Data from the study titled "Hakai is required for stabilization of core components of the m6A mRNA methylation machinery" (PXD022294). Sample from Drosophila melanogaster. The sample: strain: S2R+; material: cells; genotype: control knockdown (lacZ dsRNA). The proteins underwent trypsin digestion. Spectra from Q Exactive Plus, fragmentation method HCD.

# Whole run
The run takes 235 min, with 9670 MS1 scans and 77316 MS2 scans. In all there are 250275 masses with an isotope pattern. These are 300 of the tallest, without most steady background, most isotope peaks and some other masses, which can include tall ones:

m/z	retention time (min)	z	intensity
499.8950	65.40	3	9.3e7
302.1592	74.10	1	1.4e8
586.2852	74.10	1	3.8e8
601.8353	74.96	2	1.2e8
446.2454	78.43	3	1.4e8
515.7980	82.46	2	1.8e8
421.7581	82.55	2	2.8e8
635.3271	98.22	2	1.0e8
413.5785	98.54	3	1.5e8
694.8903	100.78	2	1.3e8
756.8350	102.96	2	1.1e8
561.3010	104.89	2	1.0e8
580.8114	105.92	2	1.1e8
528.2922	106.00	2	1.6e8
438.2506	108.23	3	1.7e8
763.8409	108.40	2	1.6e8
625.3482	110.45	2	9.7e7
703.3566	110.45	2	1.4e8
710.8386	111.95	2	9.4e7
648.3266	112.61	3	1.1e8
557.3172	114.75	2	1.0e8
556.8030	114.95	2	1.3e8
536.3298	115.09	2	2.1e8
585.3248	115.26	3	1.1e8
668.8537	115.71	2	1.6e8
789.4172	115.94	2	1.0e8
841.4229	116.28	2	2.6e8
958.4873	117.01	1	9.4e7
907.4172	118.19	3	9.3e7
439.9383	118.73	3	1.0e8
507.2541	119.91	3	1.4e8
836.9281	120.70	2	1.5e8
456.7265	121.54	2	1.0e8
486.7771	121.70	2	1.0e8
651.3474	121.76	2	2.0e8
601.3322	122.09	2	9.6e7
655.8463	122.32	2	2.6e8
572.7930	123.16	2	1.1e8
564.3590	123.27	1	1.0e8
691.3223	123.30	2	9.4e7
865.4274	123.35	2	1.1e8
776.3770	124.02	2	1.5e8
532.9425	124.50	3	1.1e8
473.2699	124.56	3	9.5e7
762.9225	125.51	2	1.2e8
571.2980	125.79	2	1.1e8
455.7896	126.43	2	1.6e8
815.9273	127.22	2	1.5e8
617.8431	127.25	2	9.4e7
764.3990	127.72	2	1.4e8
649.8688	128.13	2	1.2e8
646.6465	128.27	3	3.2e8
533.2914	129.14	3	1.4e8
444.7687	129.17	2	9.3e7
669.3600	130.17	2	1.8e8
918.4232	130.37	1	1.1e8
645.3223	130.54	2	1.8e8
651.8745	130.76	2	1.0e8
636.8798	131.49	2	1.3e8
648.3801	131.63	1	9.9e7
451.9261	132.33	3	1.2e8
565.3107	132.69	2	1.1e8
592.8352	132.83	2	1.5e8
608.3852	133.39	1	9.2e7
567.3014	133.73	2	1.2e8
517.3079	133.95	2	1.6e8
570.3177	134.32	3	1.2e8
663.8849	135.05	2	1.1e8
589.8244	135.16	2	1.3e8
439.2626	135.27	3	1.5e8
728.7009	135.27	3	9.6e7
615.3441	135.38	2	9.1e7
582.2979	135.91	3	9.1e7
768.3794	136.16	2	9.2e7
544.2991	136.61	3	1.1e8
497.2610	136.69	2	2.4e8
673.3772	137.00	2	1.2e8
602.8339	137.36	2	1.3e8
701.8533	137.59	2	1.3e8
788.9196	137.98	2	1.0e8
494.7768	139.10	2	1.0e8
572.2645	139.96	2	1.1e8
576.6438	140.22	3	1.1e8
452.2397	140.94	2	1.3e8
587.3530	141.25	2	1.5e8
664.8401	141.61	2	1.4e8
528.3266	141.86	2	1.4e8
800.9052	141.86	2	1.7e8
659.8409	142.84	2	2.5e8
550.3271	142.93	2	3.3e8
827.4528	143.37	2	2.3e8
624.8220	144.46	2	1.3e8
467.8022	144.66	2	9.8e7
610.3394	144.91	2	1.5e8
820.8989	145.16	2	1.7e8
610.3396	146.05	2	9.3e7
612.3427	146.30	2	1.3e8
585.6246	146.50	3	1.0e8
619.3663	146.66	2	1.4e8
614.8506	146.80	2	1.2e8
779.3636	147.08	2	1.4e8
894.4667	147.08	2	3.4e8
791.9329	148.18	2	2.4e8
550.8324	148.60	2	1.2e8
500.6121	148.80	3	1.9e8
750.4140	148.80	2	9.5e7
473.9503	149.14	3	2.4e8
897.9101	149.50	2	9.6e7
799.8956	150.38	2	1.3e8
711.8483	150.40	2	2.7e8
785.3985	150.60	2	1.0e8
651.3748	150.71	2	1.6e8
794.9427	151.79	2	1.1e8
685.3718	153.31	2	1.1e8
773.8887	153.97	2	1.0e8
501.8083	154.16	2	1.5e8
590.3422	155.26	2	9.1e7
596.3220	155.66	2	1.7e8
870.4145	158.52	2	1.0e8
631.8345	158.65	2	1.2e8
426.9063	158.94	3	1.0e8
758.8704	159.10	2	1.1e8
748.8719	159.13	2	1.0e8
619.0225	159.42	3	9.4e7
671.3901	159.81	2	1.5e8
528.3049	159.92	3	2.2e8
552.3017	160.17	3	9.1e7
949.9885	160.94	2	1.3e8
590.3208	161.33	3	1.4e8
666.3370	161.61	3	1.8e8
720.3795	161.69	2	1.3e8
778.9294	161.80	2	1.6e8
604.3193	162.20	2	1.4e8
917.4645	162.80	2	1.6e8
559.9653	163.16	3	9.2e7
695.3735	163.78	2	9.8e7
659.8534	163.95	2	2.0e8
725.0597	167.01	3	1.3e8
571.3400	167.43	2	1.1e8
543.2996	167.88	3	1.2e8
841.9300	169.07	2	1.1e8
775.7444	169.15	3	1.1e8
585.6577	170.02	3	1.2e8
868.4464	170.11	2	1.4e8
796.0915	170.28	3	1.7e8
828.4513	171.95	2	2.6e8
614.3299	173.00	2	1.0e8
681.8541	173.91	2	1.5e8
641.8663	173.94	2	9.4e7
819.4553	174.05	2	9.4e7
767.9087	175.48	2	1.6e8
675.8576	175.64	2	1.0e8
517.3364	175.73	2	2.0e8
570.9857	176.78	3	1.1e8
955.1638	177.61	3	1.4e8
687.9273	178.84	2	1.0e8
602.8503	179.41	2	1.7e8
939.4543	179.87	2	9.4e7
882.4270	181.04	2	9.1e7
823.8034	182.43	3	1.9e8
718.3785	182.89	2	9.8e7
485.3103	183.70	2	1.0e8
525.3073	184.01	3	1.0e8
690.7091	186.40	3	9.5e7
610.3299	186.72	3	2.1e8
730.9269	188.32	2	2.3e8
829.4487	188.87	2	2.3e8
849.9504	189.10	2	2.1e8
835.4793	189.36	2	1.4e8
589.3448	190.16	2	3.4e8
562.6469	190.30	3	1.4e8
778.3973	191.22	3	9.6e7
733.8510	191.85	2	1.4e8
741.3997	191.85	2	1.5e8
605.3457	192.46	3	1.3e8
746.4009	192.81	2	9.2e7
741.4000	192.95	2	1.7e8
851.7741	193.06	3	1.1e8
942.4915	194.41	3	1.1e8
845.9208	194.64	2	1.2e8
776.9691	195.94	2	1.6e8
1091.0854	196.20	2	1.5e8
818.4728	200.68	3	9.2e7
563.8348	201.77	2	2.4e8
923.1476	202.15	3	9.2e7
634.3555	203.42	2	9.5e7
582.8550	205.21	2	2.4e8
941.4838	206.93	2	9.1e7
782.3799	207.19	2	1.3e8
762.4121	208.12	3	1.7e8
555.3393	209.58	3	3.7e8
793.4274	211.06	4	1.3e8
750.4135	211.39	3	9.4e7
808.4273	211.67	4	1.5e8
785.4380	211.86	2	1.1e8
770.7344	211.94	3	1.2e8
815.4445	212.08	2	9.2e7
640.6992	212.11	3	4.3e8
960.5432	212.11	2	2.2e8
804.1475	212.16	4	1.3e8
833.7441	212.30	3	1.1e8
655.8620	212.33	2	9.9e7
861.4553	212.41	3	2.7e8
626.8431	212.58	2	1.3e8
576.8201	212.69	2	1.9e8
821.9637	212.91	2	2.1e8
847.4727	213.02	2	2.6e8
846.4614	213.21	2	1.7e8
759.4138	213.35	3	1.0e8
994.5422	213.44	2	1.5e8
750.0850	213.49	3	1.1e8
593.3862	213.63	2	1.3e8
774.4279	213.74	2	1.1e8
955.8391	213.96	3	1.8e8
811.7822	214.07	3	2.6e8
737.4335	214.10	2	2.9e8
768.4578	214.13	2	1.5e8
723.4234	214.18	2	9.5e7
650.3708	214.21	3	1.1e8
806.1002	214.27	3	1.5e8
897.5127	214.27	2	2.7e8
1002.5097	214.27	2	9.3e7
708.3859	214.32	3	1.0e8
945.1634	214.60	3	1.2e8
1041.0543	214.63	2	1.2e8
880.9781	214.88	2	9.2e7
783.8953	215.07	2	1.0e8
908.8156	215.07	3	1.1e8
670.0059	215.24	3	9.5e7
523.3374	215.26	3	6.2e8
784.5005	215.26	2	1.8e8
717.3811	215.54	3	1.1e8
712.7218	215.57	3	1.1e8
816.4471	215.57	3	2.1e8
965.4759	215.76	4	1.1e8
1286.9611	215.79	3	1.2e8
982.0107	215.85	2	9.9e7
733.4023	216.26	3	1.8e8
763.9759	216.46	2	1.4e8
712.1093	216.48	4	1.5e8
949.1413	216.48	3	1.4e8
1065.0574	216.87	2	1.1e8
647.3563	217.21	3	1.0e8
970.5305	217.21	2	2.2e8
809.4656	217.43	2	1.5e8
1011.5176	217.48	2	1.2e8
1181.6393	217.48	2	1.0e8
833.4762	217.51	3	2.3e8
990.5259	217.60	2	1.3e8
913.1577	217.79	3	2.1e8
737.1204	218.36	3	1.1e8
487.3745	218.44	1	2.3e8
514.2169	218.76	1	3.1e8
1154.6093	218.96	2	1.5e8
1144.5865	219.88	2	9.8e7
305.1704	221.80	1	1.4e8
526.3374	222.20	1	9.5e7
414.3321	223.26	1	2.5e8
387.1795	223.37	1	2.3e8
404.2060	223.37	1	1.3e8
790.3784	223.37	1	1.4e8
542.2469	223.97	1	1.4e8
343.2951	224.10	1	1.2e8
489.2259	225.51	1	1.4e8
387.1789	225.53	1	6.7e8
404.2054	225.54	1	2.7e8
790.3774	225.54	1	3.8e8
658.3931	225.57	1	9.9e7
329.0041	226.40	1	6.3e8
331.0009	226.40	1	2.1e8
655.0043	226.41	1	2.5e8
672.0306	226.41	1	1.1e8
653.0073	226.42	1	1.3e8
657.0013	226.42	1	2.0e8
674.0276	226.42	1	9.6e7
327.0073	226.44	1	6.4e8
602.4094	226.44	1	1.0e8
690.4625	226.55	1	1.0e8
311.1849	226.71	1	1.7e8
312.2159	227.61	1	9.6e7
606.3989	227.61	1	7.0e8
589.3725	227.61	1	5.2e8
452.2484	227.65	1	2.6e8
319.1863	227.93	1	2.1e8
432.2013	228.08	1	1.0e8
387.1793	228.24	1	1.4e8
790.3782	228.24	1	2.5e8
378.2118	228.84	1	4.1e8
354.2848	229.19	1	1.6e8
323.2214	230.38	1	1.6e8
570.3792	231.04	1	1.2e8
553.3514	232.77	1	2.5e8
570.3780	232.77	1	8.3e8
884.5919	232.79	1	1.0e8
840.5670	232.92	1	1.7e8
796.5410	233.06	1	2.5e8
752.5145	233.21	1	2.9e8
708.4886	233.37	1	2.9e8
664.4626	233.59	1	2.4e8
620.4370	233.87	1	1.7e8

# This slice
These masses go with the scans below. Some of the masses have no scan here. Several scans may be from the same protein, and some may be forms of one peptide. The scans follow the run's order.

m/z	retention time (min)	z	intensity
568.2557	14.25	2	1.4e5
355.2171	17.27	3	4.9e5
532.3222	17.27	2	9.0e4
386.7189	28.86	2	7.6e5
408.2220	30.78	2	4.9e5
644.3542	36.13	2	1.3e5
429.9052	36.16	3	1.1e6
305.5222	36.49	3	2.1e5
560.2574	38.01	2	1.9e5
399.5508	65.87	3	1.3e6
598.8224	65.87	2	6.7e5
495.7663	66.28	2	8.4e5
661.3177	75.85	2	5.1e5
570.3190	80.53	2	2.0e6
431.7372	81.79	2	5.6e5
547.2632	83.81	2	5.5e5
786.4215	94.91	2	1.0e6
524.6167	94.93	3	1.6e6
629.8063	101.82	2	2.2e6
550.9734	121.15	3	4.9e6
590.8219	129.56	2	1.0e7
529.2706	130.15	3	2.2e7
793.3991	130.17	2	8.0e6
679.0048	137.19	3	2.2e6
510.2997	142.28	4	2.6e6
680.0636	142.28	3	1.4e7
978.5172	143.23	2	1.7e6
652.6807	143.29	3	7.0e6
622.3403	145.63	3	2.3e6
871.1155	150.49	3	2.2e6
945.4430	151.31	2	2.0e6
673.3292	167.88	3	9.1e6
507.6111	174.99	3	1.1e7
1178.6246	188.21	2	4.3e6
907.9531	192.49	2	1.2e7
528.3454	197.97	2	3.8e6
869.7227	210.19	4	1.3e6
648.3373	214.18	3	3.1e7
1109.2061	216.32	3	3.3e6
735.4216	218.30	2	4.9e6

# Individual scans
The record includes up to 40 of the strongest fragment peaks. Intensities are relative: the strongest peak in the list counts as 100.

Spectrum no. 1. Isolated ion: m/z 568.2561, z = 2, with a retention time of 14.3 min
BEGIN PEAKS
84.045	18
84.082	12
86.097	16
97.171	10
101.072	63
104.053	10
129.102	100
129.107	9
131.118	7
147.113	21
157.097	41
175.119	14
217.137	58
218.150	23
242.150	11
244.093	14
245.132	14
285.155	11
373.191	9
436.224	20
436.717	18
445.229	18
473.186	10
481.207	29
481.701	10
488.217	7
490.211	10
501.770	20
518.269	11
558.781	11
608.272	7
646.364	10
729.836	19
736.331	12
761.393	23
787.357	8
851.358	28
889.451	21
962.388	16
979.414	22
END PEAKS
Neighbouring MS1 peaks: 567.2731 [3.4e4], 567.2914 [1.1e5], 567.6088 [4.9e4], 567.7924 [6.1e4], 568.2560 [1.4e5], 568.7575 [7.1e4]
Peptide call: GVQDQM[+15.9949]NEAK (almost certain)
Identified fragments: 129.102 (a2), 101.072 (Q immonium), 157.097 (b2), 481.207 (y8-H2O^2), 851.358 (y7), 218.150 (y2), 979.414 (y8), 147.113 (y1), 84.045 (E-H2O immonium), 962.388 (y8-NH3), 244.093 (internal QD), 84.082 (K-NH3 immonium), 736.331 (y6), 285.155 (b3), 490.211 (y8^2), 104.053 (M immonium), 481.701 (y8-NH3^2), 787.357 (y7-CH4SO), 608.272 (y5)

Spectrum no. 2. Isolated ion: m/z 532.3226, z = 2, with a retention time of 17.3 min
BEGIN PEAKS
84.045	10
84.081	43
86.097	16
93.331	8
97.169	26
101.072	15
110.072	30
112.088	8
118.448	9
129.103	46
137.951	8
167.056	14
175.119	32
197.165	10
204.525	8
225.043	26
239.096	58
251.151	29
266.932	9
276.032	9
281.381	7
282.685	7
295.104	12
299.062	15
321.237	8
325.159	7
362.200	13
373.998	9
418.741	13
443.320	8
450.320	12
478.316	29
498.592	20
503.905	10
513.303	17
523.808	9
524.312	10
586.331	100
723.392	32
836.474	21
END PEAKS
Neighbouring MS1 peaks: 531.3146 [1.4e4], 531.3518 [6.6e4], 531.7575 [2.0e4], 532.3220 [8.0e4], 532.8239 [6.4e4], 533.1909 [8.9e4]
Peptide call: KVLHPVTNR (almost certain)
Identified fragments: 586.331 (y5), 84.081 (K-NH3 immonium), 723.392 (y6), 175.119 (y1), 110.072 (H immonium), 478.316 (b4), 836.474 (y7), 86.097 (L/I immonium), 418.741 (y7^2), 362.200 (y6^2), 450.320 (a4), 524.312 (precursor-NH3^2 13C), 523.808 (precursor-NH3^2), 112.088 (R-NH3 immonium)

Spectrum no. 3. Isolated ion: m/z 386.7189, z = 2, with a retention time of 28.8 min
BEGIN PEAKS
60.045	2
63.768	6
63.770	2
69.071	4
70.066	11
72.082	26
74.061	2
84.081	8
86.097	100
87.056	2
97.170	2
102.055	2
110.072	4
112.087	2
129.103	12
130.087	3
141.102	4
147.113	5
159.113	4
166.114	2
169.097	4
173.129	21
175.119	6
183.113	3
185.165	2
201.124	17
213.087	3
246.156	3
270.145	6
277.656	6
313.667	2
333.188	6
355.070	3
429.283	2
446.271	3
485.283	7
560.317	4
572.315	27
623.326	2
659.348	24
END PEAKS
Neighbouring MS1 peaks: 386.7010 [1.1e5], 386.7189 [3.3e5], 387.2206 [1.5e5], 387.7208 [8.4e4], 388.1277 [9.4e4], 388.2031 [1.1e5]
Peptide call: ISSVGGPR (more likely than not)
Identified fragments: 86.097 (L/I immonium), 572.315 (y6), 72.082 (V immonium), 659.348 (y7), 173.129 (a2), 201.124 (b2), 70.066 (P immonium), 485.283 (y5), 270.145 (b3-H2O), 175.119 (y1), 277.656 (y6-H2O^2), 183.113 (b2-H2O), 60.045 (S immonium), 112.087 (R-NH3 immonium)

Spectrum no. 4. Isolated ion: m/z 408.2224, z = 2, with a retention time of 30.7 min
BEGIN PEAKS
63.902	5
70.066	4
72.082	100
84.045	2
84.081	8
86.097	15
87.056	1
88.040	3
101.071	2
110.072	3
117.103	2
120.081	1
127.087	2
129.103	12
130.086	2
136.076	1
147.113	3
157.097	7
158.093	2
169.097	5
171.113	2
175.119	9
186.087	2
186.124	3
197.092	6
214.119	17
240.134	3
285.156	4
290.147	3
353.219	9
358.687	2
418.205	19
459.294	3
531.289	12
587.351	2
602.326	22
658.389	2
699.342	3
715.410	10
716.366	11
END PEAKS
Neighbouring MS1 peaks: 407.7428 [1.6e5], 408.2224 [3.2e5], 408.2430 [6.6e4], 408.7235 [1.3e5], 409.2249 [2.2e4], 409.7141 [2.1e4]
Peptide call: VNALQDR (almost certain)
Identified fragments: 72.082 (V immonium), 602.326 (y5), 418.205 (y3), 214.119 (b2), 86.097 (L/I immonium), 531.289 (y4), 716.366 (y6), 175.119 (y1), 197.092 (b2-NH3), 285.156 (b3), 186.124 (a2), 699.342 (y6-NH3), 290.147 (y2), 88.040 (D immonium), 158.093 (y1-NH3), 101.071 (Q immonium), 84.045 (Q-NH3 immonium), 186.087 (internal NA), 358.687 (y6^2), 87.056 (N immonium)
Probable co-eluting peptide: VGAQLQAK, 2+, precursor 407.74. Ions: 147.113 (y1), 157.097 (b2), 459.294 (y4), 587.351 (y5), 658.389 (y6), 715.410 (y7)

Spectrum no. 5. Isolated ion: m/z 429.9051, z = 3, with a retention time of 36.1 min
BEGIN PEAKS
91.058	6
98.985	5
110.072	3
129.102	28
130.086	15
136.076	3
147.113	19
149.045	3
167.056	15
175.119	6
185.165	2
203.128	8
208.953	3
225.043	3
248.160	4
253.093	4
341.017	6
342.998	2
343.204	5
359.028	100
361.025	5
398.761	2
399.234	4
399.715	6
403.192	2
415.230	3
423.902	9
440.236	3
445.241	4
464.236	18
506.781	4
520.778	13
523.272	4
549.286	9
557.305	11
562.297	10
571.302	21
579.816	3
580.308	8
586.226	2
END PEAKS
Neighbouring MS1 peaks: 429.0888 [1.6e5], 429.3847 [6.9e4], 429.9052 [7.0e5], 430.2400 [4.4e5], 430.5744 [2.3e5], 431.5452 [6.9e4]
Peptide call: RLEAGRDELTK (almost certain)
Identified fragments: 129.102 (y1-H2O), 571.302 (b10^2), 147.113 (y1), 464.236 (b8^2), 130.086 (y1-NH3), 520.778 (b9^2), 557.305 (y10-H2O^2), 562.297 (b10-H2O^2), 423.902 (precursor-H2O^3), 399.715 (b7^2), 248.160 (y2), 445.241 (y8^2), 399.234 (b3)

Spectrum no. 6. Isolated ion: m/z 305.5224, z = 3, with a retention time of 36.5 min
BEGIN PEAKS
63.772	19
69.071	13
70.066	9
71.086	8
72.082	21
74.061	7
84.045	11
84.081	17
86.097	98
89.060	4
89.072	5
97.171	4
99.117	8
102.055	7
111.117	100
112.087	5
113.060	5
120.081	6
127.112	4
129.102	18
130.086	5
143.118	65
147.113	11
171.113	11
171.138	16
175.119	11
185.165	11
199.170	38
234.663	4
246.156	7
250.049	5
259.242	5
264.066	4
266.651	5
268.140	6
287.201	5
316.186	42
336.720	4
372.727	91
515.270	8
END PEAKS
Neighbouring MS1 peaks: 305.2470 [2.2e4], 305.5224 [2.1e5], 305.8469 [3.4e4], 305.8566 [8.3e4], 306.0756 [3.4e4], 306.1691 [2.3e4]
Peptide call: GLIVSNRR (more likely than not)
Identified fragments: 86.097 (L/I immonium), 372.727 (y6^2), 143.118 (a2), 316.186 (y5^2), 72.082 (V immonium), 175.119 (y1), 171.113 (b2), 515.270 (y4-NH3), 112.087 (R-NH3 immonium), 266.651 (y4^2)

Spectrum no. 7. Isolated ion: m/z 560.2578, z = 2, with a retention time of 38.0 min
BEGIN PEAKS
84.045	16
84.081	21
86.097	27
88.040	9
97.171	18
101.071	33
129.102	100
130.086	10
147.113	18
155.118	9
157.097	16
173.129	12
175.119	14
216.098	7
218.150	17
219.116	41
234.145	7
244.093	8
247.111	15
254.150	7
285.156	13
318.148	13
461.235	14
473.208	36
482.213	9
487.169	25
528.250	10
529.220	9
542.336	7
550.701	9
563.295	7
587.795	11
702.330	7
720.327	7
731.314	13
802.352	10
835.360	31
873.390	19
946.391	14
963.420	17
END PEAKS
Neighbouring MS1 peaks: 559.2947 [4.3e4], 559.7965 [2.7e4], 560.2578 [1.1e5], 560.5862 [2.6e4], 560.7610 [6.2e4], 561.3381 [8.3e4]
Relative to scan 1, the neutral mass is about 16.00 Da lighter. Shared peaks include scan 1's b2, b3, y1 and y2. Shifted by that mass, divided by the ion's charge: that scan's y7 to 835.360, y8 to 963.420, y8^2 to 482.213.
Peptide call: GVQDQMNEAK (almost certain)
Identified fragments: 129.102 (a2), 473.208 (y8-H2O^2), 101.071 (Q immonium), 835.360 (y7), 84.081 (K-NH3 immonium), 147.113 (y1), 218.150 (y2), 963.420 (y8), 84.045 (E-H2O immonium), 157.097 (b2), 946.391 (y8-NH3), 461.235 (y4), 285.156 (b3), 130.086 (y1-NH3), 482.213 (y8^2), 88.040 (D immonium), 244.093 (internal QD), 702.330 (y6-H2O), 216.098 (internal QD-CO)

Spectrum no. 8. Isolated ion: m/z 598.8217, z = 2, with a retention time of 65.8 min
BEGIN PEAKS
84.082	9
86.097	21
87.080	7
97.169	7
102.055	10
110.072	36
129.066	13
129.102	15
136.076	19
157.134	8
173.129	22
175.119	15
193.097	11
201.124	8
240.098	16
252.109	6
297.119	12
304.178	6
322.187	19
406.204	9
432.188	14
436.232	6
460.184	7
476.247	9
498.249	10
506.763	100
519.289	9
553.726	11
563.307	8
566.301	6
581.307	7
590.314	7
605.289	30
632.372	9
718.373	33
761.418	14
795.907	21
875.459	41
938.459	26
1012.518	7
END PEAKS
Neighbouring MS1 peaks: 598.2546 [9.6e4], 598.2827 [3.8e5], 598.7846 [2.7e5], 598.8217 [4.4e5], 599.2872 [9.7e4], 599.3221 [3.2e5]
Peptide call: ALHNELLSSGR (almost certain)
Identified fragments: 506.763 (y9^2), 875.459 (y8), 110.072 (H immonium), 173.129 (internal LS-CO), 86.097 (L/I immonium), 322.187 (b3), 175.119 (y1), 761.418 (y7), 102.055 (E immonium), 498.249 (y9-NH3^2), 406.204 (y4), 632.372 (y6), 519.289 (y5), 157.134 (a2), 563.307 (y10^2), 201.124 (internal LS), 1012.518 (y9), 590.314 (precursor-NH3^2), 252.109 (internal HN), 436.232 (b4), 304.178 (b3-H2O)
Probable co-eluting peptide: EQGYIEEATR, 2+, precursor 598.28. Ions: 476.247 (y4), 605.289 (y5), 718.373 (y6), 938.459 (y8)

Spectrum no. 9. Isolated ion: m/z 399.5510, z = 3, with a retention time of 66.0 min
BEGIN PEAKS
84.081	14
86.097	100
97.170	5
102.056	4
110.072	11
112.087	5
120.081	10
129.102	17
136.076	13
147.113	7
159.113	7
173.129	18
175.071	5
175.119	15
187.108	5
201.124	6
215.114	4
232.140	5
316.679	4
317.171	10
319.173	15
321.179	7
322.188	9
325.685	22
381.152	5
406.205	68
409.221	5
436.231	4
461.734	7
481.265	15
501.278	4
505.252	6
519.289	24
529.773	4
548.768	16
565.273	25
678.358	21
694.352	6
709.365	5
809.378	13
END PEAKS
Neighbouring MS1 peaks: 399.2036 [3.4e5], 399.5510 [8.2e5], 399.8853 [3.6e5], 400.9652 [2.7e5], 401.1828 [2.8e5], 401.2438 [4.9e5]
The same neutral mass as scan 8, in a different charge state and at about the same time. The peaks in common include scan 8's b3, b4, y1, y4 and y5.
Peptide call: ALHNELLSSGR (almost certain)
Identified fragments: 86.097 (L/I immonium), 406.205 (y4), 565.273 (b5), 519.289 (y5), 678.358 (b6), 173.129 (internal LS-CO), 319.173 (y3), 175.119 (y1), 110.072 (H immonium), 322.188 (b3), 201.124 (internal LS), 175.071 (internal SS), 112.087 (R-NH3 immonium), 232.140 (y2), 381.152 (internal HNE), 501.278 (y5-H2O), 102.056 (E immonium), 215.114 (y2-NH3), 436.231 (b4)

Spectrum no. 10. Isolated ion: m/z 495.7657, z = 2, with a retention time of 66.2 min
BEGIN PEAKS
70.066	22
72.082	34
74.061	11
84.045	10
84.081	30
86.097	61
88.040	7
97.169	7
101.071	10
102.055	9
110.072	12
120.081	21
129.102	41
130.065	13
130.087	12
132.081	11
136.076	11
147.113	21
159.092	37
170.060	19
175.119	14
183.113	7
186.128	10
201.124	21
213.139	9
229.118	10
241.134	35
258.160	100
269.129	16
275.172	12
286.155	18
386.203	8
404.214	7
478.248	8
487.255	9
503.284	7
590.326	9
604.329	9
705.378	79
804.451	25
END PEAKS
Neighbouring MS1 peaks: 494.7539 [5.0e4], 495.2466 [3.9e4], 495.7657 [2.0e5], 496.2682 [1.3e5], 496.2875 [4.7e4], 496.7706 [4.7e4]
Peptide call: WVTTVEQK (almost certain)
Identified fragments: 258.160 (a2), 705.378 (y6), 129.102 (y1-H2O), 159.092 (W immonium), 72.082 (V immonium), 84.081 (K-NH3 immonium), 804.451 (y7), 147.113 (y1), 201.124 (internal VT), 286.155 (b2), 275.172 (y2), 130.087 (y1-NH3), 74.061 (T immonium), 84.045 (E-H2O immonium), 229.118 (internal VE), 101.071 (Q immonium), 102.055 (E immonium), 487.255 (precursor-NH3^2), 604.329 (y5), 386.203 (y3-H2O), 404.214 (y3), 183.113 (internal VT-H2O), 503.284 (y4)

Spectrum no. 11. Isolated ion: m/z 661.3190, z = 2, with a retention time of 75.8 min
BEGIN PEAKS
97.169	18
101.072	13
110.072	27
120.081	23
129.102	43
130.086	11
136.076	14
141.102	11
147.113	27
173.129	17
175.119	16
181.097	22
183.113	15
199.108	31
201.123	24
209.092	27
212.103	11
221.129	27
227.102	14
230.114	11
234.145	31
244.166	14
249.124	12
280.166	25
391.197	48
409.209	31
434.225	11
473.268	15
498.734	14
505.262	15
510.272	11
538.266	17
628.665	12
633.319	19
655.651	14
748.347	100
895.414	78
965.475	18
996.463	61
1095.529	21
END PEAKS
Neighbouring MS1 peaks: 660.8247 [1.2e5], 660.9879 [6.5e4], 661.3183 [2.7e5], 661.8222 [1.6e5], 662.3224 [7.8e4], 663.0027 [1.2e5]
Peptide call: EPVTFDQAAESK (almost certain)
Identified fragments: 748.347 (y7), 895.414 (y8), 996.463 (y9), 129.102 (y1-H2O), 409.209 (b4-H2O), 199.108 (a2), 234.145 (y2), 221.129 (internal TF-CO), 147.113 (y1), 209.092 (b2-H2O), 201.123 (internal VT), 120.081 (F immonium), 1095.529 (y10), 633.319 (y6), 173.129 (internal VT-CO), 505.262 (y5), 183.113 (internal VT-H2O), 227.102 (b2), 498.734 (y9^2), 101.072 (Q immonium), 249.124 (internal TF), 130.086 (y1-NH3), 434.225 (y4)

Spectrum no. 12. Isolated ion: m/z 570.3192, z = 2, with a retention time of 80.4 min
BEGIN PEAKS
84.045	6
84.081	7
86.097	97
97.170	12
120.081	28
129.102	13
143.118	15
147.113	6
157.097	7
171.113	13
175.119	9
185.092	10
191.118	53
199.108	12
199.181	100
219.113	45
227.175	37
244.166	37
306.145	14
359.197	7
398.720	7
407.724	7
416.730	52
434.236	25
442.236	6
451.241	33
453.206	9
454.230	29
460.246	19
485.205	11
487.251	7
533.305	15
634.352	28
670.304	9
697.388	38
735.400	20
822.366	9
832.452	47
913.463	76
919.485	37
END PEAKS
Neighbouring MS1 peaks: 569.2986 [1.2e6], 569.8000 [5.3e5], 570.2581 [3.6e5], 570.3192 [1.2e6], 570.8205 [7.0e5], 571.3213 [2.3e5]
Peptide call: IISEPIAGDPK (almost certain)
Identified fragments: 199.181 (a2), 86.097 (L/I immonium), 913.463 (y9), 697.388 (y7), 227.175 (b2), 244.166 (y2), 454.230 (internal PIAGD), 129.102 (y1-H2O), 84.081 (K-NH3 immonium), 487.251 (y5), 84.045 (E-H2O immonium), 147.113 (y1)

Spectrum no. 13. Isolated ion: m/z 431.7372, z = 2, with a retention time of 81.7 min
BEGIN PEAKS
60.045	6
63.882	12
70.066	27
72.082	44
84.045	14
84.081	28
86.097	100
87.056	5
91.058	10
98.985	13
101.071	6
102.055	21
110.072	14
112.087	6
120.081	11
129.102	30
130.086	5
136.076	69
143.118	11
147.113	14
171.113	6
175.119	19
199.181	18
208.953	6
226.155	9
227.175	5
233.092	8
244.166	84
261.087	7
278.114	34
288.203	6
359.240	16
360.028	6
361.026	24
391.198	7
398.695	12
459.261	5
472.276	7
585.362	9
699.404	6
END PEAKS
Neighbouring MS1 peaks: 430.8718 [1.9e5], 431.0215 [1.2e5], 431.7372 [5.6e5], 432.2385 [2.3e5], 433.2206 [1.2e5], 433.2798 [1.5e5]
Peptide call: YNIIDPK (almost certain)
Identified fragments: 86.097 (L/I immonium), 244.166 (y2), 136.076 (Y immonium), 278.114 (b2), 129.102 (y1-H2O), 84.081 (K-NH3 immonium), 70.066 (P immonium), 199.181 (internal II-CO), 147.113 (y1), 226.155 (y2-H2O), 585.362 (y5), 391.198 (b3), 261.087 (b2-NH3), 472.276 (y4), 699.404 (y6), 87.056 (N immonium), 227.175 (internal II), 130.086 (y1-NH3)

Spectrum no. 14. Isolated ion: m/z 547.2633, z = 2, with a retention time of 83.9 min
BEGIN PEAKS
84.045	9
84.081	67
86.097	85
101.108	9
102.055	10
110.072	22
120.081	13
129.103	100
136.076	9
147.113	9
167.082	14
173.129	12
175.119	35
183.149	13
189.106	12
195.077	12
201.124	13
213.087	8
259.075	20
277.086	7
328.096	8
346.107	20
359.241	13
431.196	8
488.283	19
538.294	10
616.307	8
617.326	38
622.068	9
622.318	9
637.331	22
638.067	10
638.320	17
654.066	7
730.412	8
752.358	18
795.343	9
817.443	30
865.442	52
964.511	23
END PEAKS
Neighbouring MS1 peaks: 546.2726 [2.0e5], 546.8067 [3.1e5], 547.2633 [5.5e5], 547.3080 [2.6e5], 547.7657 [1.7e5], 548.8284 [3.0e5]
Peptide call: EM[+15.9949]SLEEAIR (almost certain)
Identified fragments: 86.097 (L/I immonium), 617.326 (y5), 175.119 (y1), 817.443 (y7), 259.075 (b2-H2O), 346.107 (b3-H2O), 488.283 (y4), 359.241 (y3), 102.055 (a1), 84.045 (E-H2O immonium), 730.412 (y6), 213.087 (b2-CH4SO), 277.086 (b2)
Probable co-eluting peptide: KVLDSFVER, 2+, precursor 546.81. Ions: 637.331 (y5), 752.358 (y6), 865.442 (y7), 964.511 (y8)

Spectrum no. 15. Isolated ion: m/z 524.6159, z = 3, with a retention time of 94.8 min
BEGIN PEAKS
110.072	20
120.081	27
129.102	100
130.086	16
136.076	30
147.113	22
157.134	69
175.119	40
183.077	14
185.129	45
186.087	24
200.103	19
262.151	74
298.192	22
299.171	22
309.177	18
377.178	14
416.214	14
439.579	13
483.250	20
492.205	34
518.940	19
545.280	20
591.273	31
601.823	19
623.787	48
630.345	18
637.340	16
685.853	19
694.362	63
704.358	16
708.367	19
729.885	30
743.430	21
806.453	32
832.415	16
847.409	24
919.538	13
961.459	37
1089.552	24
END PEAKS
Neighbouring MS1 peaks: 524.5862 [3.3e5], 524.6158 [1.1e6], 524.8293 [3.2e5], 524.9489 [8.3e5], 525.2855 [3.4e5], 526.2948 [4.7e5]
Peptide call: LANAIKEQLVDDSR (almost certain)
Identified fragments: 262.151 (y2), 157.134 (a2), 694.362 (y12^2), 185.129 (b2), 175.119 (y1), 961.459 (y8), 492.205 (y4), 591.273 (y5), 729.885 (y13^2), 1089.552 (y9), 186.087 (internal AN), 299.171 (b3), 545.280 (y9^2), 518.940 (precursor-NH3^3), 685.853 (y12-NH3^2), 601.823 (y10^2), 704.358 (y6), 832.415 (y7), 637.340 (y11^2), 377.178 (y3)

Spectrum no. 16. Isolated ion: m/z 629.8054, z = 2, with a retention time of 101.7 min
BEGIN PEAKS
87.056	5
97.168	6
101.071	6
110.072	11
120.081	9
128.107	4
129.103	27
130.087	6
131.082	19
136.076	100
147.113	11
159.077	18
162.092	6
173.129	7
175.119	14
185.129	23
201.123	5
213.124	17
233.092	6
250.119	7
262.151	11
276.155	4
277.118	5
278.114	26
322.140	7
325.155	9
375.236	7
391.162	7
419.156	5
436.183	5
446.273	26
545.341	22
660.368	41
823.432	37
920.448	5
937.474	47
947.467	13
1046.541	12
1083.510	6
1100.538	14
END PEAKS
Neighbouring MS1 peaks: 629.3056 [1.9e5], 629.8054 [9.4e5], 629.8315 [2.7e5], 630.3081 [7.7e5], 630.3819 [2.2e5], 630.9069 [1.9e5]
Peptide call: SAYNYDVALSR (almost certain)
Identified fragments: 136.076 (Y immonium), 937.474 (y8), 660.368 (y6), 823.432 (y7), 446.273 (y4), 278.114 (internal YN), 185.129 (internal AL), 545.341 (y5), 131.082 (a2), 159.077 (b2), 1100.538 (y9), 175.119 (y1), 262.151 (y2), 173.129 (internal LS-CO), 375.236 (y3), 322.140 (b3), 250.119 (internal YN-CO), 1083.510 (y9-NH3), 920.448 (y8-NH3), 419.156 (b4-NH3), 436.183 (b4), 87.056 (N immonium), 201.123 (internal LS)

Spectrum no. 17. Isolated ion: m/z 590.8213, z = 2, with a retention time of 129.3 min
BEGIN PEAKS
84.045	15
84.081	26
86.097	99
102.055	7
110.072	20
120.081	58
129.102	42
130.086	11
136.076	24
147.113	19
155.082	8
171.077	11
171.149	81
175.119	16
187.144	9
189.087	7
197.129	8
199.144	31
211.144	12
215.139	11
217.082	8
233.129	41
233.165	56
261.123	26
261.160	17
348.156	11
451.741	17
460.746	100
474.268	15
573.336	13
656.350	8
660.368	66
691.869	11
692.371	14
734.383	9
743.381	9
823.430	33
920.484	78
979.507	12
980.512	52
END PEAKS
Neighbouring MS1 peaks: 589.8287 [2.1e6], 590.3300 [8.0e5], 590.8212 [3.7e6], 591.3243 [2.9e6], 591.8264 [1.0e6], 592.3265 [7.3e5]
Peptide call: FLPYSVAVER (almost certain)
Identified fragments: 460.746 (y8^2), 86.097 (L/I immonium), 920.484 (y8), 660.368 (y6), 120.081 (F immonium), 233.165 (a2), 233.129 (internal PY-CO), 823.430 (y7), 261.123 (internal PY), 136.076 (Y immonium), 451.741 (y8-H2O^2), 261.160 (b2), 175.119 (y1), 474.268 (y4), 84.045 (E-H2O immonium), 573.336 (y5), 211.144 (internal LP), 348.156 (internal PYS), 102.055 (E immonium)

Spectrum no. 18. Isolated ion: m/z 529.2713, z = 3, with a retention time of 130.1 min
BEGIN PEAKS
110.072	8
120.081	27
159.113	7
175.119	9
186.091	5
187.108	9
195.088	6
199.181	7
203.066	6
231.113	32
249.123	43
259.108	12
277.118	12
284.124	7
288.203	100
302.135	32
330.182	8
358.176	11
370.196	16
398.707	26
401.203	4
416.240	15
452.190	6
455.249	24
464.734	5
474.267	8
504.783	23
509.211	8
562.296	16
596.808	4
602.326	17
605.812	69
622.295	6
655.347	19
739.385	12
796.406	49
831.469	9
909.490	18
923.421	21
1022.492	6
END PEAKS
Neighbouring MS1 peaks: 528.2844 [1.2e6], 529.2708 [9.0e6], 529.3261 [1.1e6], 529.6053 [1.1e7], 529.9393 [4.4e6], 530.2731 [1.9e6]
Peptide call: EFVSDVIGHQADLR (almost certain)
Identified fragments: 288.203 (y2), 605.812 (y11^2), 796.406 (y7), 249.123 (a2), 302.135 (internal VSD), 120.081 (F immonium), 398.707 (y7^2), 455.249 (y8^2), 504.783 (y9^2), 655.347 (y12^2), 909.490 (y8), 602.326 (y5), 562.296 (y10^2), 370.196 (y6^2), 277.118 (b2), 259.108 (b2-H2O), 739.385 (y6), 358.176 (b3-H2O), 175.119 (y1), 187.108 (internal VS), 110.072 (H immonium), 474.267 (y4), 284.124 (internal VSD-H2O), 159.113 (internal VS-CO), 203.066 (internal SD), 195.088 (internal GH), 452.190 (internal HQAD), 596.808 (y11-H2O^2), 401.203 (internal VSDV)

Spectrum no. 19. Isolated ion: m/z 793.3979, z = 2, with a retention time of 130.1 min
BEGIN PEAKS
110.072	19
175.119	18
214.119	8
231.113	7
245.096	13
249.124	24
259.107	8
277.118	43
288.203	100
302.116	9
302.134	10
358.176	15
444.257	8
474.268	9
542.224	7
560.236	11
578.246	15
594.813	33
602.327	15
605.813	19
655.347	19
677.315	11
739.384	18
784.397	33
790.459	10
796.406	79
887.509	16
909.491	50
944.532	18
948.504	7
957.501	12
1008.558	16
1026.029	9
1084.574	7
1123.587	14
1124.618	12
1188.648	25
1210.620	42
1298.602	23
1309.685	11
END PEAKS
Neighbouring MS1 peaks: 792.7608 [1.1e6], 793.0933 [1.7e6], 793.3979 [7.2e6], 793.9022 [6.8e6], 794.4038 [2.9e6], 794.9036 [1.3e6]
The same neutral mass as scan 18, at another charge and at about the same time. The peaks in common include that scan's y2, y4, y5, y6, y7, y8, y11^2 and y12^2.
Peptide call: EFVSDVIGHQADLR (highly likely)
Identified fragments: 288.203 (y2), 796.406 (y7), 909.491 (y8), 277.118 (b2), 1210.620 (y11), 784.397 (precursor-H2O^2), 249.124 (a2), 1298.602 (b12), 605.813 (y11^2), 655.347 (y12^2), 110.072 (H immonium), 739.384 (y6), 175.119 (y1), 1008.558 (y9), 578.246 (b5), 358.176 (b3-H2O), 602.327 (y5), 1123.587 (y10), 560.236 (b5-H2O), 1309.685 (y12), 677.315 (b6), 302.134 (internal VSD), 474.268 (y4), 259.107 (b2-H2O)
Probable co-eluting peptide: HPPPAGPPPVIGAPM[+15.9949]GPPPPLPNR, 3+, precursor 792.76. Ions: 790.459 (y7), 887.509 (y8), 944.532 (y9), 1188.648 (b13)

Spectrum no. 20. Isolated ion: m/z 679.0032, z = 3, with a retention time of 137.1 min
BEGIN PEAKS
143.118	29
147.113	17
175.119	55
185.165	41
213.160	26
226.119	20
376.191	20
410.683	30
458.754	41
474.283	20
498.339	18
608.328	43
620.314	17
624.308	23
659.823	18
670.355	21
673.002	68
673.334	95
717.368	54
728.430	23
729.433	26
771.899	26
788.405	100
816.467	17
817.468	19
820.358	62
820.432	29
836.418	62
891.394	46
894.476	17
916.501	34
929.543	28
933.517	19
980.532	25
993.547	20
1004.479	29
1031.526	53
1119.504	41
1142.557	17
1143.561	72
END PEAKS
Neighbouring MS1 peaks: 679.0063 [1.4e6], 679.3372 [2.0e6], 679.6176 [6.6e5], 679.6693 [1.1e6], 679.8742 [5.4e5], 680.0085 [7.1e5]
Peptide call: QREYQDALDKANEWLR (almost certain)
Identified fragments: 788.405 (y6), 673.334 (precursor-NH3^3), 673.002 (precursor-H2O^3), 820.358 (b6), 175.119 (y1), 717.368 (y5), 1031.526 (y8), 891.394 (b7), 608.328 (y10^2), 458.754 (y7^2), 1119.504 (b9), 916.501 (y7), 410.683 (b6^2), 1004.479 (b8), 624.308 (b10^2), 474.283 (y3), 659.823 (b11^2)

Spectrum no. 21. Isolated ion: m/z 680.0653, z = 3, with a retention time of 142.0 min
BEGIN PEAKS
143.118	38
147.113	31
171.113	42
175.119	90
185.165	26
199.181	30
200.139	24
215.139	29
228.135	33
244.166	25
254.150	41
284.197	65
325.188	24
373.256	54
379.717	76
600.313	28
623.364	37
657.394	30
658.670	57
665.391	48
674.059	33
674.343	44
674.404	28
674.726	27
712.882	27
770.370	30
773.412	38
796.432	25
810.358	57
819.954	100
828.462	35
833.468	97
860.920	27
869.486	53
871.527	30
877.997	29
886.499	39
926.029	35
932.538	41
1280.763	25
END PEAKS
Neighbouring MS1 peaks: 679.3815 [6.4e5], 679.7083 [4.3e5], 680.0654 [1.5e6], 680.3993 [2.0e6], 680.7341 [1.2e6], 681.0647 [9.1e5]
Peptide call: GILVTITRPLTDRNDVVR (highly likely)
Identified fragments: 819.954 (y14-NH3^2), 833.468 (b15^2), 175.119 (y1), 379.717 (y6^2), 284.197 (b3), 373.256 (y3), 869.486 (y15-NH3^2), 171.113 (b2), 932.538 (b17^2), 143.118 (a2), 623.364 (y16^3), 828.462 (y14^2), 926.029 (y16-NH3^2), 674.059 (precursor-H2O^3), 877.997 (y15^2), 215.139 (internal TI), 712.882 (y12-NH3^2), 1280.763 (b12)

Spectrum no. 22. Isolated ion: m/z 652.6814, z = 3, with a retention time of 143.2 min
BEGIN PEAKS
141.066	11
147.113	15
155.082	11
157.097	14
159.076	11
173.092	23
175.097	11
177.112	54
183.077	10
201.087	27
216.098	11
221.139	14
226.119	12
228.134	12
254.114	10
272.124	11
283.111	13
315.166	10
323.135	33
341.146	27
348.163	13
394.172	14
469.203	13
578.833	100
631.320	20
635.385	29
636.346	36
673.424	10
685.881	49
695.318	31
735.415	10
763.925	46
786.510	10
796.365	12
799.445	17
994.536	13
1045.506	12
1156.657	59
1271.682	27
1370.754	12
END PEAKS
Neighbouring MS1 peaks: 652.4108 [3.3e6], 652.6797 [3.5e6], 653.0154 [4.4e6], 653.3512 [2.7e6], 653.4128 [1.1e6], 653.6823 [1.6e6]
Peptide call: EAASAGVVDPDSALVKDLAK (almost certain)
Identified fragments: 578.833 (y11^2), 1156.657 (y11), 685.881 (y13^2), 763.925 (y15^2), 636.346 (y12^2), 1271.682 (y12), 201.087 (b2), 341.146 (b4-H2O), 173.092 (a2), 799.445 (y16^2), 147.113 (y1), 157.097 (internal GV), 469.203 (b6-H2O), 1370.754 (y13), 228.134 (internal AGV), 216.098 (internal SAG), 141.066 (internal AS-H2O), 159.076 (internal AS), 272.124 (b3), 735.415 (y14^2), 786.510 (y7), 673.424 (y6), 254.114 (b3-H2O), 183.077 (b2-H2O), 315.166 (internal SAGV)

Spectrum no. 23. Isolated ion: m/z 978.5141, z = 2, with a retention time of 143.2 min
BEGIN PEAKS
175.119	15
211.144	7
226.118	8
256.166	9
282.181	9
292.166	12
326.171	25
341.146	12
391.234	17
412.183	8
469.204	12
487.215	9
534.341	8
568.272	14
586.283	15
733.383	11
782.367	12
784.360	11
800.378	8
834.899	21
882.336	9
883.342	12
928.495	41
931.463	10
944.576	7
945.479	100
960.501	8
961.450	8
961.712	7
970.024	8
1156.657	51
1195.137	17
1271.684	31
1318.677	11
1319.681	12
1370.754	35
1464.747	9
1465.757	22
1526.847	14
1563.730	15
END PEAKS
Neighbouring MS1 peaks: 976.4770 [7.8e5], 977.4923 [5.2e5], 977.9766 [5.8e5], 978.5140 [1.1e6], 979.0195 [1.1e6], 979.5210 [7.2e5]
The same neutral mass as scan 22, in a different charge state and at about the same time. Recurring here: scan 22's y11, y12 and y13.
Peptide call: EAASAGVVDPDSALVKDLAK (highly likely)
Identified fragments: 1156.657 (y11), 1370.754 (y13), 1271.684 (y12), 586.283 (b7), 568.272 (b7-H2O), 1526.847 (y15), 469.204 (b6-H2O), 341.146 (b4-H2O), 782.367 (b9-H2O), 487.215 (b6), 256.166 (internal GVV), 412.183 (b5-H2O), 800.378 (b9), 944.576 (y9)

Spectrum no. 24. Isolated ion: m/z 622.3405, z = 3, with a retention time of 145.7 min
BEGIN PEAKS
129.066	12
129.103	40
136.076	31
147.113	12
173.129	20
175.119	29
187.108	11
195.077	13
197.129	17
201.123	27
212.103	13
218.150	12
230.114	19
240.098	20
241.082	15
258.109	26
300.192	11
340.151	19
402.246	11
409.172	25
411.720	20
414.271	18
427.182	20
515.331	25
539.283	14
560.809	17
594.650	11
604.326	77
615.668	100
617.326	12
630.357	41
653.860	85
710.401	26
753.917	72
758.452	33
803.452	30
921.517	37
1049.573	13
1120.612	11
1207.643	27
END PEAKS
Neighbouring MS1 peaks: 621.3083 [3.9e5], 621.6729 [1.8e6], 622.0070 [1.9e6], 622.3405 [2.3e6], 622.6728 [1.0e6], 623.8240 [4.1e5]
Peptide call: QEVSLVSAQYKDLLNR with an M+2 precursor (almost certain)
Identified fragments: 615.668 (precursor-H2O^3), 653.860 (y11^2), 604.326 (y10^2), 753.917 (y13^2), 630.357 (y5), 921.517 (y7), 758.452 (y6), 136.076 (Y immonium), 803.452 (y14^2), 175.119 (y1), 1207.643 (y10), 201.123 (internal SL), 258.109 (b2), 710.401 (y12^2), 515.331 (y4), 240.098 (b2-H2O), 427.182 (b4-NH3), 173.129 (internal SL-CO), 340.151 (b3-NH3), 230.114 (a2), 560.809 (y9^2), 241.082 (b2-NH3), 539.283 (b5-H2O), 1049.573 (y8), 617.326 (b11^2), 402.246 (y3), 187.108 (internal VS), 300.192 (internal VSL), 1120.612 (y9)

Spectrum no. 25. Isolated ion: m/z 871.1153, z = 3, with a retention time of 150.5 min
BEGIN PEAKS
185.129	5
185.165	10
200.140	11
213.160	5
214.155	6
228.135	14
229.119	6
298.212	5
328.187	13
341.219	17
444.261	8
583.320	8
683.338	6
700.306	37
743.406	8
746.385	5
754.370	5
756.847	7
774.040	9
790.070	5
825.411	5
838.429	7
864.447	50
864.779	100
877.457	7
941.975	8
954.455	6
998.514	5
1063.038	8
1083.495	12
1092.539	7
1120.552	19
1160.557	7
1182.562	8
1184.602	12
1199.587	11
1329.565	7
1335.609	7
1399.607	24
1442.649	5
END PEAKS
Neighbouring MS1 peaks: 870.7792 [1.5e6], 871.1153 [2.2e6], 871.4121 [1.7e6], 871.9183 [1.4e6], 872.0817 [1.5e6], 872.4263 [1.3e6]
Peptide call: QIKDEIESQQRPVATC[+125.0477]LEQIR with an M+2 precursor (highly likely)
Identified fragments: 864.779 (precursor-NH3^3), 864.447 (precursor-H2O^3), 1120.552 (y18^2), 1184.602 (y19^2), 1199.587 (b10), 1182.562 (b10-NH3), 1063.038 (y17^2), 941.975 (y15^2), 838.429 (b7-H2O), 877.457 (y14^2), 214.155 (a2), 790.070 (y19^3), 998.514 (y16^2)

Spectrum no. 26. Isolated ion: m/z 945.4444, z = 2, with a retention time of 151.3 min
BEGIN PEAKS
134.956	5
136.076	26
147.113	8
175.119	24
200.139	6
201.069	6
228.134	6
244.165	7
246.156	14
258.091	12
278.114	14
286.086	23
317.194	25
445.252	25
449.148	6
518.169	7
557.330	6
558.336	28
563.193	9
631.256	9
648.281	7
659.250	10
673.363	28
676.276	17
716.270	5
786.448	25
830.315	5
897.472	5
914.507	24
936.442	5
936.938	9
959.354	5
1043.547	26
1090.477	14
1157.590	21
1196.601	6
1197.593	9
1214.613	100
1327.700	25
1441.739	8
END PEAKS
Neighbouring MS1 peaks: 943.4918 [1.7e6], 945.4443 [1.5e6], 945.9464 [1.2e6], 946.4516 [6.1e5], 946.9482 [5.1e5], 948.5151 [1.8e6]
Peptide call: GC[+125.0477]YNLGNEQLDLQAAR (almost certain)
Identified fragments: 1214.613 (y11), 558.336 (y5), 673.363 (y6), 136.076 (Y immonium), 1043.547 (y9), 445.252 (y4), 317.194 (y3), 1327.700 (y12), 786.448 (y7), 914.507 (y8), 175.119 (y1), 286.086 (b2), 1157.590 (y10), 676.276 (b5), 278.114 (internal YN), 246.156 (y2), 258.091 (a2), 659.250 (b5-NH3), 936.938 (precursor-NH3^2), 1197.593 (y11-NH3), 563.193 (b4), 1441.739 (y13), 648.281 (a5), 449.148 (b3), 228.134 (internal NL), 1196.601 (y11-H2O), 200.139 (internal NL-CO), 936.442 (precursor-H2O^2), 897.472 (y8-NH3), 959.354 (b8-NH3), 716.270 (b6-NH3), 830.315 (b7-NH3)

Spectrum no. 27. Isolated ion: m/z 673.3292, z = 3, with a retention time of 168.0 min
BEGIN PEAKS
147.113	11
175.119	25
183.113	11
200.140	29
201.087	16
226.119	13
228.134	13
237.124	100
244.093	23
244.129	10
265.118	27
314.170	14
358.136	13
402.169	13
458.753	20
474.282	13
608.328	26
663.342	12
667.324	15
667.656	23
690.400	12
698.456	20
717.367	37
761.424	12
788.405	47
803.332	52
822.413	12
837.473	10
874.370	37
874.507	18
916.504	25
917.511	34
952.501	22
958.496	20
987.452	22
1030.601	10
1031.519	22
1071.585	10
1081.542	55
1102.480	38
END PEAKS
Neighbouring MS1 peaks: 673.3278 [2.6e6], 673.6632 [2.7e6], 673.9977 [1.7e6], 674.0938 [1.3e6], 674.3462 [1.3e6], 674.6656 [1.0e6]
Compared with scan 20, the neutral mass is about 17.02 Da lighter. Shared peaks include that scan's y1, y3, y5, y6, y7, y7^2, y8 and y10^2. Moved by the same mass, divided by the ion's charge: scan 20's b6 to 803.332, b6^2 to 402.169, b7 to 874.370, b8 to 987.452, b9 to 1102.480.
Peptide call: [-17.0265]-QREYQDALDKANEWLR (almost certain)
Identified fragments: 803.332 (b6), 788.405 (y6), 1102.480 (b9), 874.370 (b7), 717.367 (y5), 200.140 (internal KA), 608.328 (y10^2), 916.504 (y7), 175.119 (y1), 667.656 (precursor-NH3^3), 244.093 (internal QD), 987.452 (b8), 1031.519 (y8), 458.753 (y7^2), 667.324 (precursor-H2O^3), 402.169 (b6^2), 474.282 (y3), 244.129 (internal DK)
Probable co-eluting peptide: TYEDFTELLSK, 2+, precursor 673.33. Ions: 147.113 (y1), 265.118 (b2), 690.400 (y6), 837.473 (y7), 952.501 (y8), 1081.542 (y9)

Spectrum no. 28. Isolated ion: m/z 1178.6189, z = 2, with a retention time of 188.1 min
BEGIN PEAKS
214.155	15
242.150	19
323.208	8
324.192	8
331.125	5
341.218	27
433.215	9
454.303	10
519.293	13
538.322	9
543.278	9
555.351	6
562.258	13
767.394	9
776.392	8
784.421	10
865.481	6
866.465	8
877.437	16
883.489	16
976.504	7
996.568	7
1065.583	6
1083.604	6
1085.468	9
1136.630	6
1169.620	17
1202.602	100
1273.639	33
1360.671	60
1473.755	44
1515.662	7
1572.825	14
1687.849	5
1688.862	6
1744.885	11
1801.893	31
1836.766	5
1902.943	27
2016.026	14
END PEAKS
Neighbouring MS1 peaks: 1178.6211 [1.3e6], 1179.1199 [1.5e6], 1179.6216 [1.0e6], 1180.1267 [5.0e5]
Peptide call: QIVLTGGDVLSAPEVTTLENSGR (almost certain)
Identified fragments: 1202.602 (y11), 1360.671 (y13), 1473.755 (y14), 1273.639 (y12), 1801.893 (y18), 1902.943 (y19), 341.218 (b3), 242.150 (b2), 1169.620 (precursor-H2O^2), 883.489 (b9), 877.437 (y8), 214.155 (a2), 1572.825 (y15), 2016.026 (y20), 562.258 (y5), 1744.885 (y17), 784.421 (b8), 454.303 (b4), 767.394 (b8-NH3), 538.322 (b5-NH3), 433.215 (y4), 866.465 (b9-NH3), 323.208 (b3-H2O), 776.392 (y7), 324.192 (b3-NH3), 996.568 (b10), 976.504 (y9), 555.351 (b5), 865.481 (b9-H2O), 1688.862 (y16 13C), 1136.630 (b12-H2O), 1083.604 (b11), 331.125 (internal ENS), 1687.849 (y16)

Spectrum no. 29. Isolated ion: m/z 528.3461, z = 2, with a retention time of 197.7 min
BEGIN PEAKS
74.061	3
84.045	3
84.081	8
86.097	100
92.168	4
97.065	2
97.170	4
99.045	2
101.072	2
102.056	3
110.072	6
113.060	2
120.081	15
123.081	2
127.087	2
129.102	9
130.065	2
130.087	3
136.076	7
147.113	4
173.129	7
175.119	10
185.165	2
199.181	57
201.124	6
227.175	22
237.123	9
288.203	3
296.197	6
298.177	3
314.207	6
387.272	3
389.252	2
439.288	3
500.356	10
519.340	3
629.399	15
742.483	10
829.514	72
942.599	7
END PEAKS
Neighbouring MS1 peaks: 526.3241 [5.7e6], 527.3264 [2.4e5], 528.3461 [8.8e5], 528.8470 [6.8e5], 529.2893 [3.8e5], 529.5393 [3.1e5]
Peptide call: LLSLELVLR (almost certain)
Identified fragments: 86.097 (L/I immonium), 829.514 (y7), 199.181 (a2), 227.175 (b2), 629.399 (y5), 742.483 (y6), 500.356 (y4), 175.119 (y1), 173.129 (internal LS-CO), 942.599 (y8), 201.124 (internal LS), 296.197 (b3-H2O), 314.207 (b3), 387.272 (y3), 102.056 (E immonium), 288.203 (y2), 84.045 (E-H2O immonium), 519.340 (precursor-H2O^2)

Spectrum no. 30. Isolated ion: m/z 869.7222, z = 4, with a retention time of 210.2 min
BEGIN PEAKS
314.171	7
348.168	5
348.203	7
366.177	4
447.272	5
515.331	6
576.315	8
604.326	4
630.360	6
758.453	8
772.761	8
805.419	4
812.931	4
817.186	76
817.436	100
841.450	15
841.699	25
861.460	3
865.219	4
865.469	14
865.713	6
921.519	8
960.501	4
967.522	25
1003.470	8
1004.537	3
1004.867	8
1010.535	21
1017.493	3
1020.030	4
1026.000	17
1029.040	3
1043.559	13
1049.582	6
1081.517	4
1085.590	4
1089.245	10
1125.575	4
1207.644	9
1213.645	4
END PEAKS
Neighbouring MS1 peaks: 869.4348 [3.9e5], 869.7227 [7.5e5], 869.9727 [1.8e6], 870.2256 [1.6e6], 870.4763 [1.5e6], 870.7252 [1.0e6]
Peptide call: LPHVEPLSSAESPIRQEVSLVSAQYKDLLNR (highly likely)
Identified fragments: 817.436 (y29^4 13C), 817.186 (y29^4), 841.699 (y30^4 13C), 967.522 (y26^3), 1010.535 (y27^3), 841.450 (y30^4), 865.469 (precursor-NH3^4), 1043.559 (y28^3), 1089.245 (y29^3), 1207.644 (y10), 921.519 (y7), 772.761 (y20^3), 758.453 (y6), 576.315 (b5), 348.203 (b3), 865.713 (precursor-NH3^4 13C), 515.331 (y4), 1049.582 (y8), 630.360 (y5), 447.272 (b4), 348.168 (internal HVE-H2O), 604.326 (y10^2), 366.177 (internal HVE), 865.219 (precursor-H2O^4), 1085.590 (b20^2), 1020.030 (b19-H2O^2), 1029.040 (b19^2)

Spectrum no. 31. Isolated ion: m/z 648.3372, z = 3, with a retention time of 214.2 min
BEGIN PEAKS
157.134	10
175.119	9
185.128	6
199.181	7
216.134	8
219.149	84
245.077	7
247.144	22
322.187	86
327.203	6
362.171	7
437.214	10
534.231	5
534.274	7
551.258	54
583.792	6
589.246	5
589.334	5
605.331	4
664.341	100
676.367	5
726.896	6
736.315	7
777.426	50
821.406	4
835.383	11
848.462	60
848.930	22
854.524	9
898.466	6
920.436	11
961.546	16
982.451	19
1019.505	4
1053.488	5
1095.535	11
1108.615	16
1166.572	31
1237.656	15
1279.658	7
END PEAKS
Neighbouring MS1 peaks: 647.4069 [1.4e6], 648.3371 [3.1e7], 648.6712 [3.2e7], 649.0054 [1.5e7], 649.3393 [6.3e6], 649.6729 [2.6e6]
Peptide call: FVDESKEFLAILNDFR (almost certain)
Identified fragments: 664.341 (y5), 322.187 (y2), 219.149 (a2), 848.462 (y7), 551.258 (y4), 777.426 (y6), 1166.572 (b10), 848.930 (y14^2), 247.144 (b2), 982.451 (b8), 1108.615 (y9), 961.546 (y8), 1237.656 (y10), 835.383 (b7), 1095.535 (b9), 157.134 (internal LA-CO), 437.214 (y3), 175.119 (y1), 216.134 (internal SK), 362.171 (b3), 245.077 (internal DE), 1279.658 (b11), 185.128 (internal LA), 726.896 (y12^2), 898.466 (y15^2), 583.792 (b10^2), 534.231 (y4-NH3)

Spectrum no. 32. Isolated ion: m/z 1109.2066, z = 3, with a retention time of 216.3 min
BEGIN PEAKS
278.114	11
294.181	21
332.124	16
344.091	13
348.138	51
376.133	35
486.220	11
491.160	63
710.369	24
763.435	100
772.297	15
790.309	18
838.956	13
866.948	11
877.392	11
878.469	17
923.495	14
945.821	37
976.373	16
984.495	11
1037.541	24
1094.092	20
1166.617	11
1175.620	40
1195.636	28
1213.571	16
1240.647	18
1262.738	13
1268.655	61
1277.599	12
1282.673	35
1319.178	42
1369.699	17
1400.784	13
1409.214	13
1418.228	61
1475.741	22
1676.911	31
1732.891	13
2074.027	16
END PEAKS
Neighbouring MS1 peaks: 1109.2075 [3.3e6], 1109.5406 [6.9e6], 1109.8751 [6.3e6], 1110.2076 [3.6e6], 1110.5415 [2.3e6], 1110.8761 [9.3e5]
Peptide call: FC[+125.0477]DPTTGEYLDLIEAIHSGFIDPATTVFK (almost certain)
Identified fragments: 763.435 (y7), 491.160 (b3), 1268.655 (y23^2), 1418.228 (y26^2), 348.138 (a2), 1319.178 (y24^2), 1175.620 (y21^2), 945.821 (y26^3), 376.133 (b2), 1282.673 (y12), 1195.636 (y11), 1037.541 (y19^2), 710.369 (y13^2), 1475.741 (y27^2), 294.181 (y2), 1094.092 (y20^2), 790.309 (b6), 1369.699 (y25^2), 878.469 (y8), 976.373 (b8), 772.297 (b6-H2O), 923.495 (y17^2), 1732.891 (y16), 344.091 (internal C[+125.0477]D), 1409.214 (y26-H2O^2), 486.220 (internal PTTGE), 1166.617 (y21-H2O^2), 866.948 (y16^2)

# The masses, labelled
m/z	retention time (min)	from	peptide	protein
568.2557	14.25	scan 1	GVQDQM[+15.9949]NEAK	shot
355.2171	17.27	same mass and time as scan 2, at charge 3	KVLHPVTNR	shot
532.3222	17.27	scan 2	KVLHPVTNR	shot
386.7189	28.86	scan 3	ISSVGGPR (uncertain)	shot, if the peptide is right
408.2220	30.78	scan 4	VNALQDR	shot
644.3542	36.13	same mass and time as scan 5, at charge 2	RLEAGRDELTK	shot
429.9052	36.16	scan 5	RLEAGRDELTK	shot
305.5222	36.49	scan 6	GLIVSNRR (uncertain)	shot, if the peptide is right
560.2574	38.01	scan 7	GVQDQMNEAK	shot
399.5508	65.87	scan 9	ALHNELLSSGR	shot
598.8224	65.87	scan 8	ALHNELLSSGR	shot
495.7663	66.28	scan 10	WVTTVEQK	shot
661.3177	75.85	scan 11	EPVTFDQAAESK	shot
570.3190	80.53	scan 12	IISEPIAGDPK	shot
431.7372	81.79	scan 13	YNIIDPK	shot
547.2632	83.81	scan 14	EM[+15.9949]SLEEAIR	shot
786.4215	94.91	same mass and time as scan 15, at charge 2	LANAIKEQLVDDSR	shot
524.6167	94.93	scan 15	LANAIKEQLVDDSR	shot
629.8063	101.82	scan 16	SAYNYDVALSR	shot
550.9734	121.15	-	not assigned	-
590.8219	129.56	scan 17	FLPYSVAVER	shot
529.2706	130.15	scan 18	EFVSDVIGHQADLR	shot
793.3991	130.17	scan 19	EFVSDVIGHQADLR	shot
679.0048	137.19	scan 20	QREYQDALDKANEWLR	shot
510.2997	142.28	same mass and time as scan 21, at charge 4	GILVTITRPLTDRNDVVR	shot
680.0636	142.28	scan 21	GILVTITRPLTDRNDVVR	shot
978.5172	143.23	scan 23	EAASAGVVDPDSALVKDLAK	shot
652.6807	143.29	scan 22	EAASAGVVDPDSALVKDLAK	shot
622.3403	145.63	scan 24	QEVSLVSAQYKDLLNR with an M+2 precursor	shot
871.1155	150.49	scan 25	QIKDEIESQQRPVATC[+125.0477]LEQIR with an M+2 precursor	shot
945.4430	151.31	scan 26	GC[+125.0477]YNLGNEQLDLQAAR	shot
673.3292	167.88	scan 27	[-17.0265]-QREYQDALDKANEWLR	shot
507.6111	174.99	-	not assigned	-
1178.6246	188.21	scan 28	QIVLTGGDVLSAPEVTTLENSGR	shot
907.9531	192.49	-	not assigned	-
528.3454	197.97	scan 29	LLSLELVLR	shot
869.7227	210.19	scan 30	LPHVEPLSSAESPIRQEVSLVSAQYKDLLNR	shot
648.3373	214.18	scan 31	FVDESKEFLAILNDFR	shot
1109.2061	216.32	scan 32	FC[+125.0477]DPTTGEYLDLIEAIHSGFIDPATTVFK	shot
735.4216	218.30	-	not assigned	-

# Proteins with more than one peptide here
- Scans 1, 2, 4, 5, 7, 8, 9, 10, 11, 12, 13, 14, 15, 16, 17, 18, 19, 20, 21, 22, 23, 24, 25, 26, 27, 28, 29, 30, 31 and 32: 25 peptides of Short stop, isoform H (shot, A1Z9J3). These scans cover residues 4431-4439, 4470-4499, 4510-4518, 4529-4557, 4590-4618, 4640-4655, 4667-4676, 4706-4717, 4764-4783, 4958-4965, 4988-5031, 5050-5060, 5101-5114, 5123-5138, 5145-5182, 5190-5205 and 5214-5245 of its 8805 residues. Scans 3 and 6 may belong here too.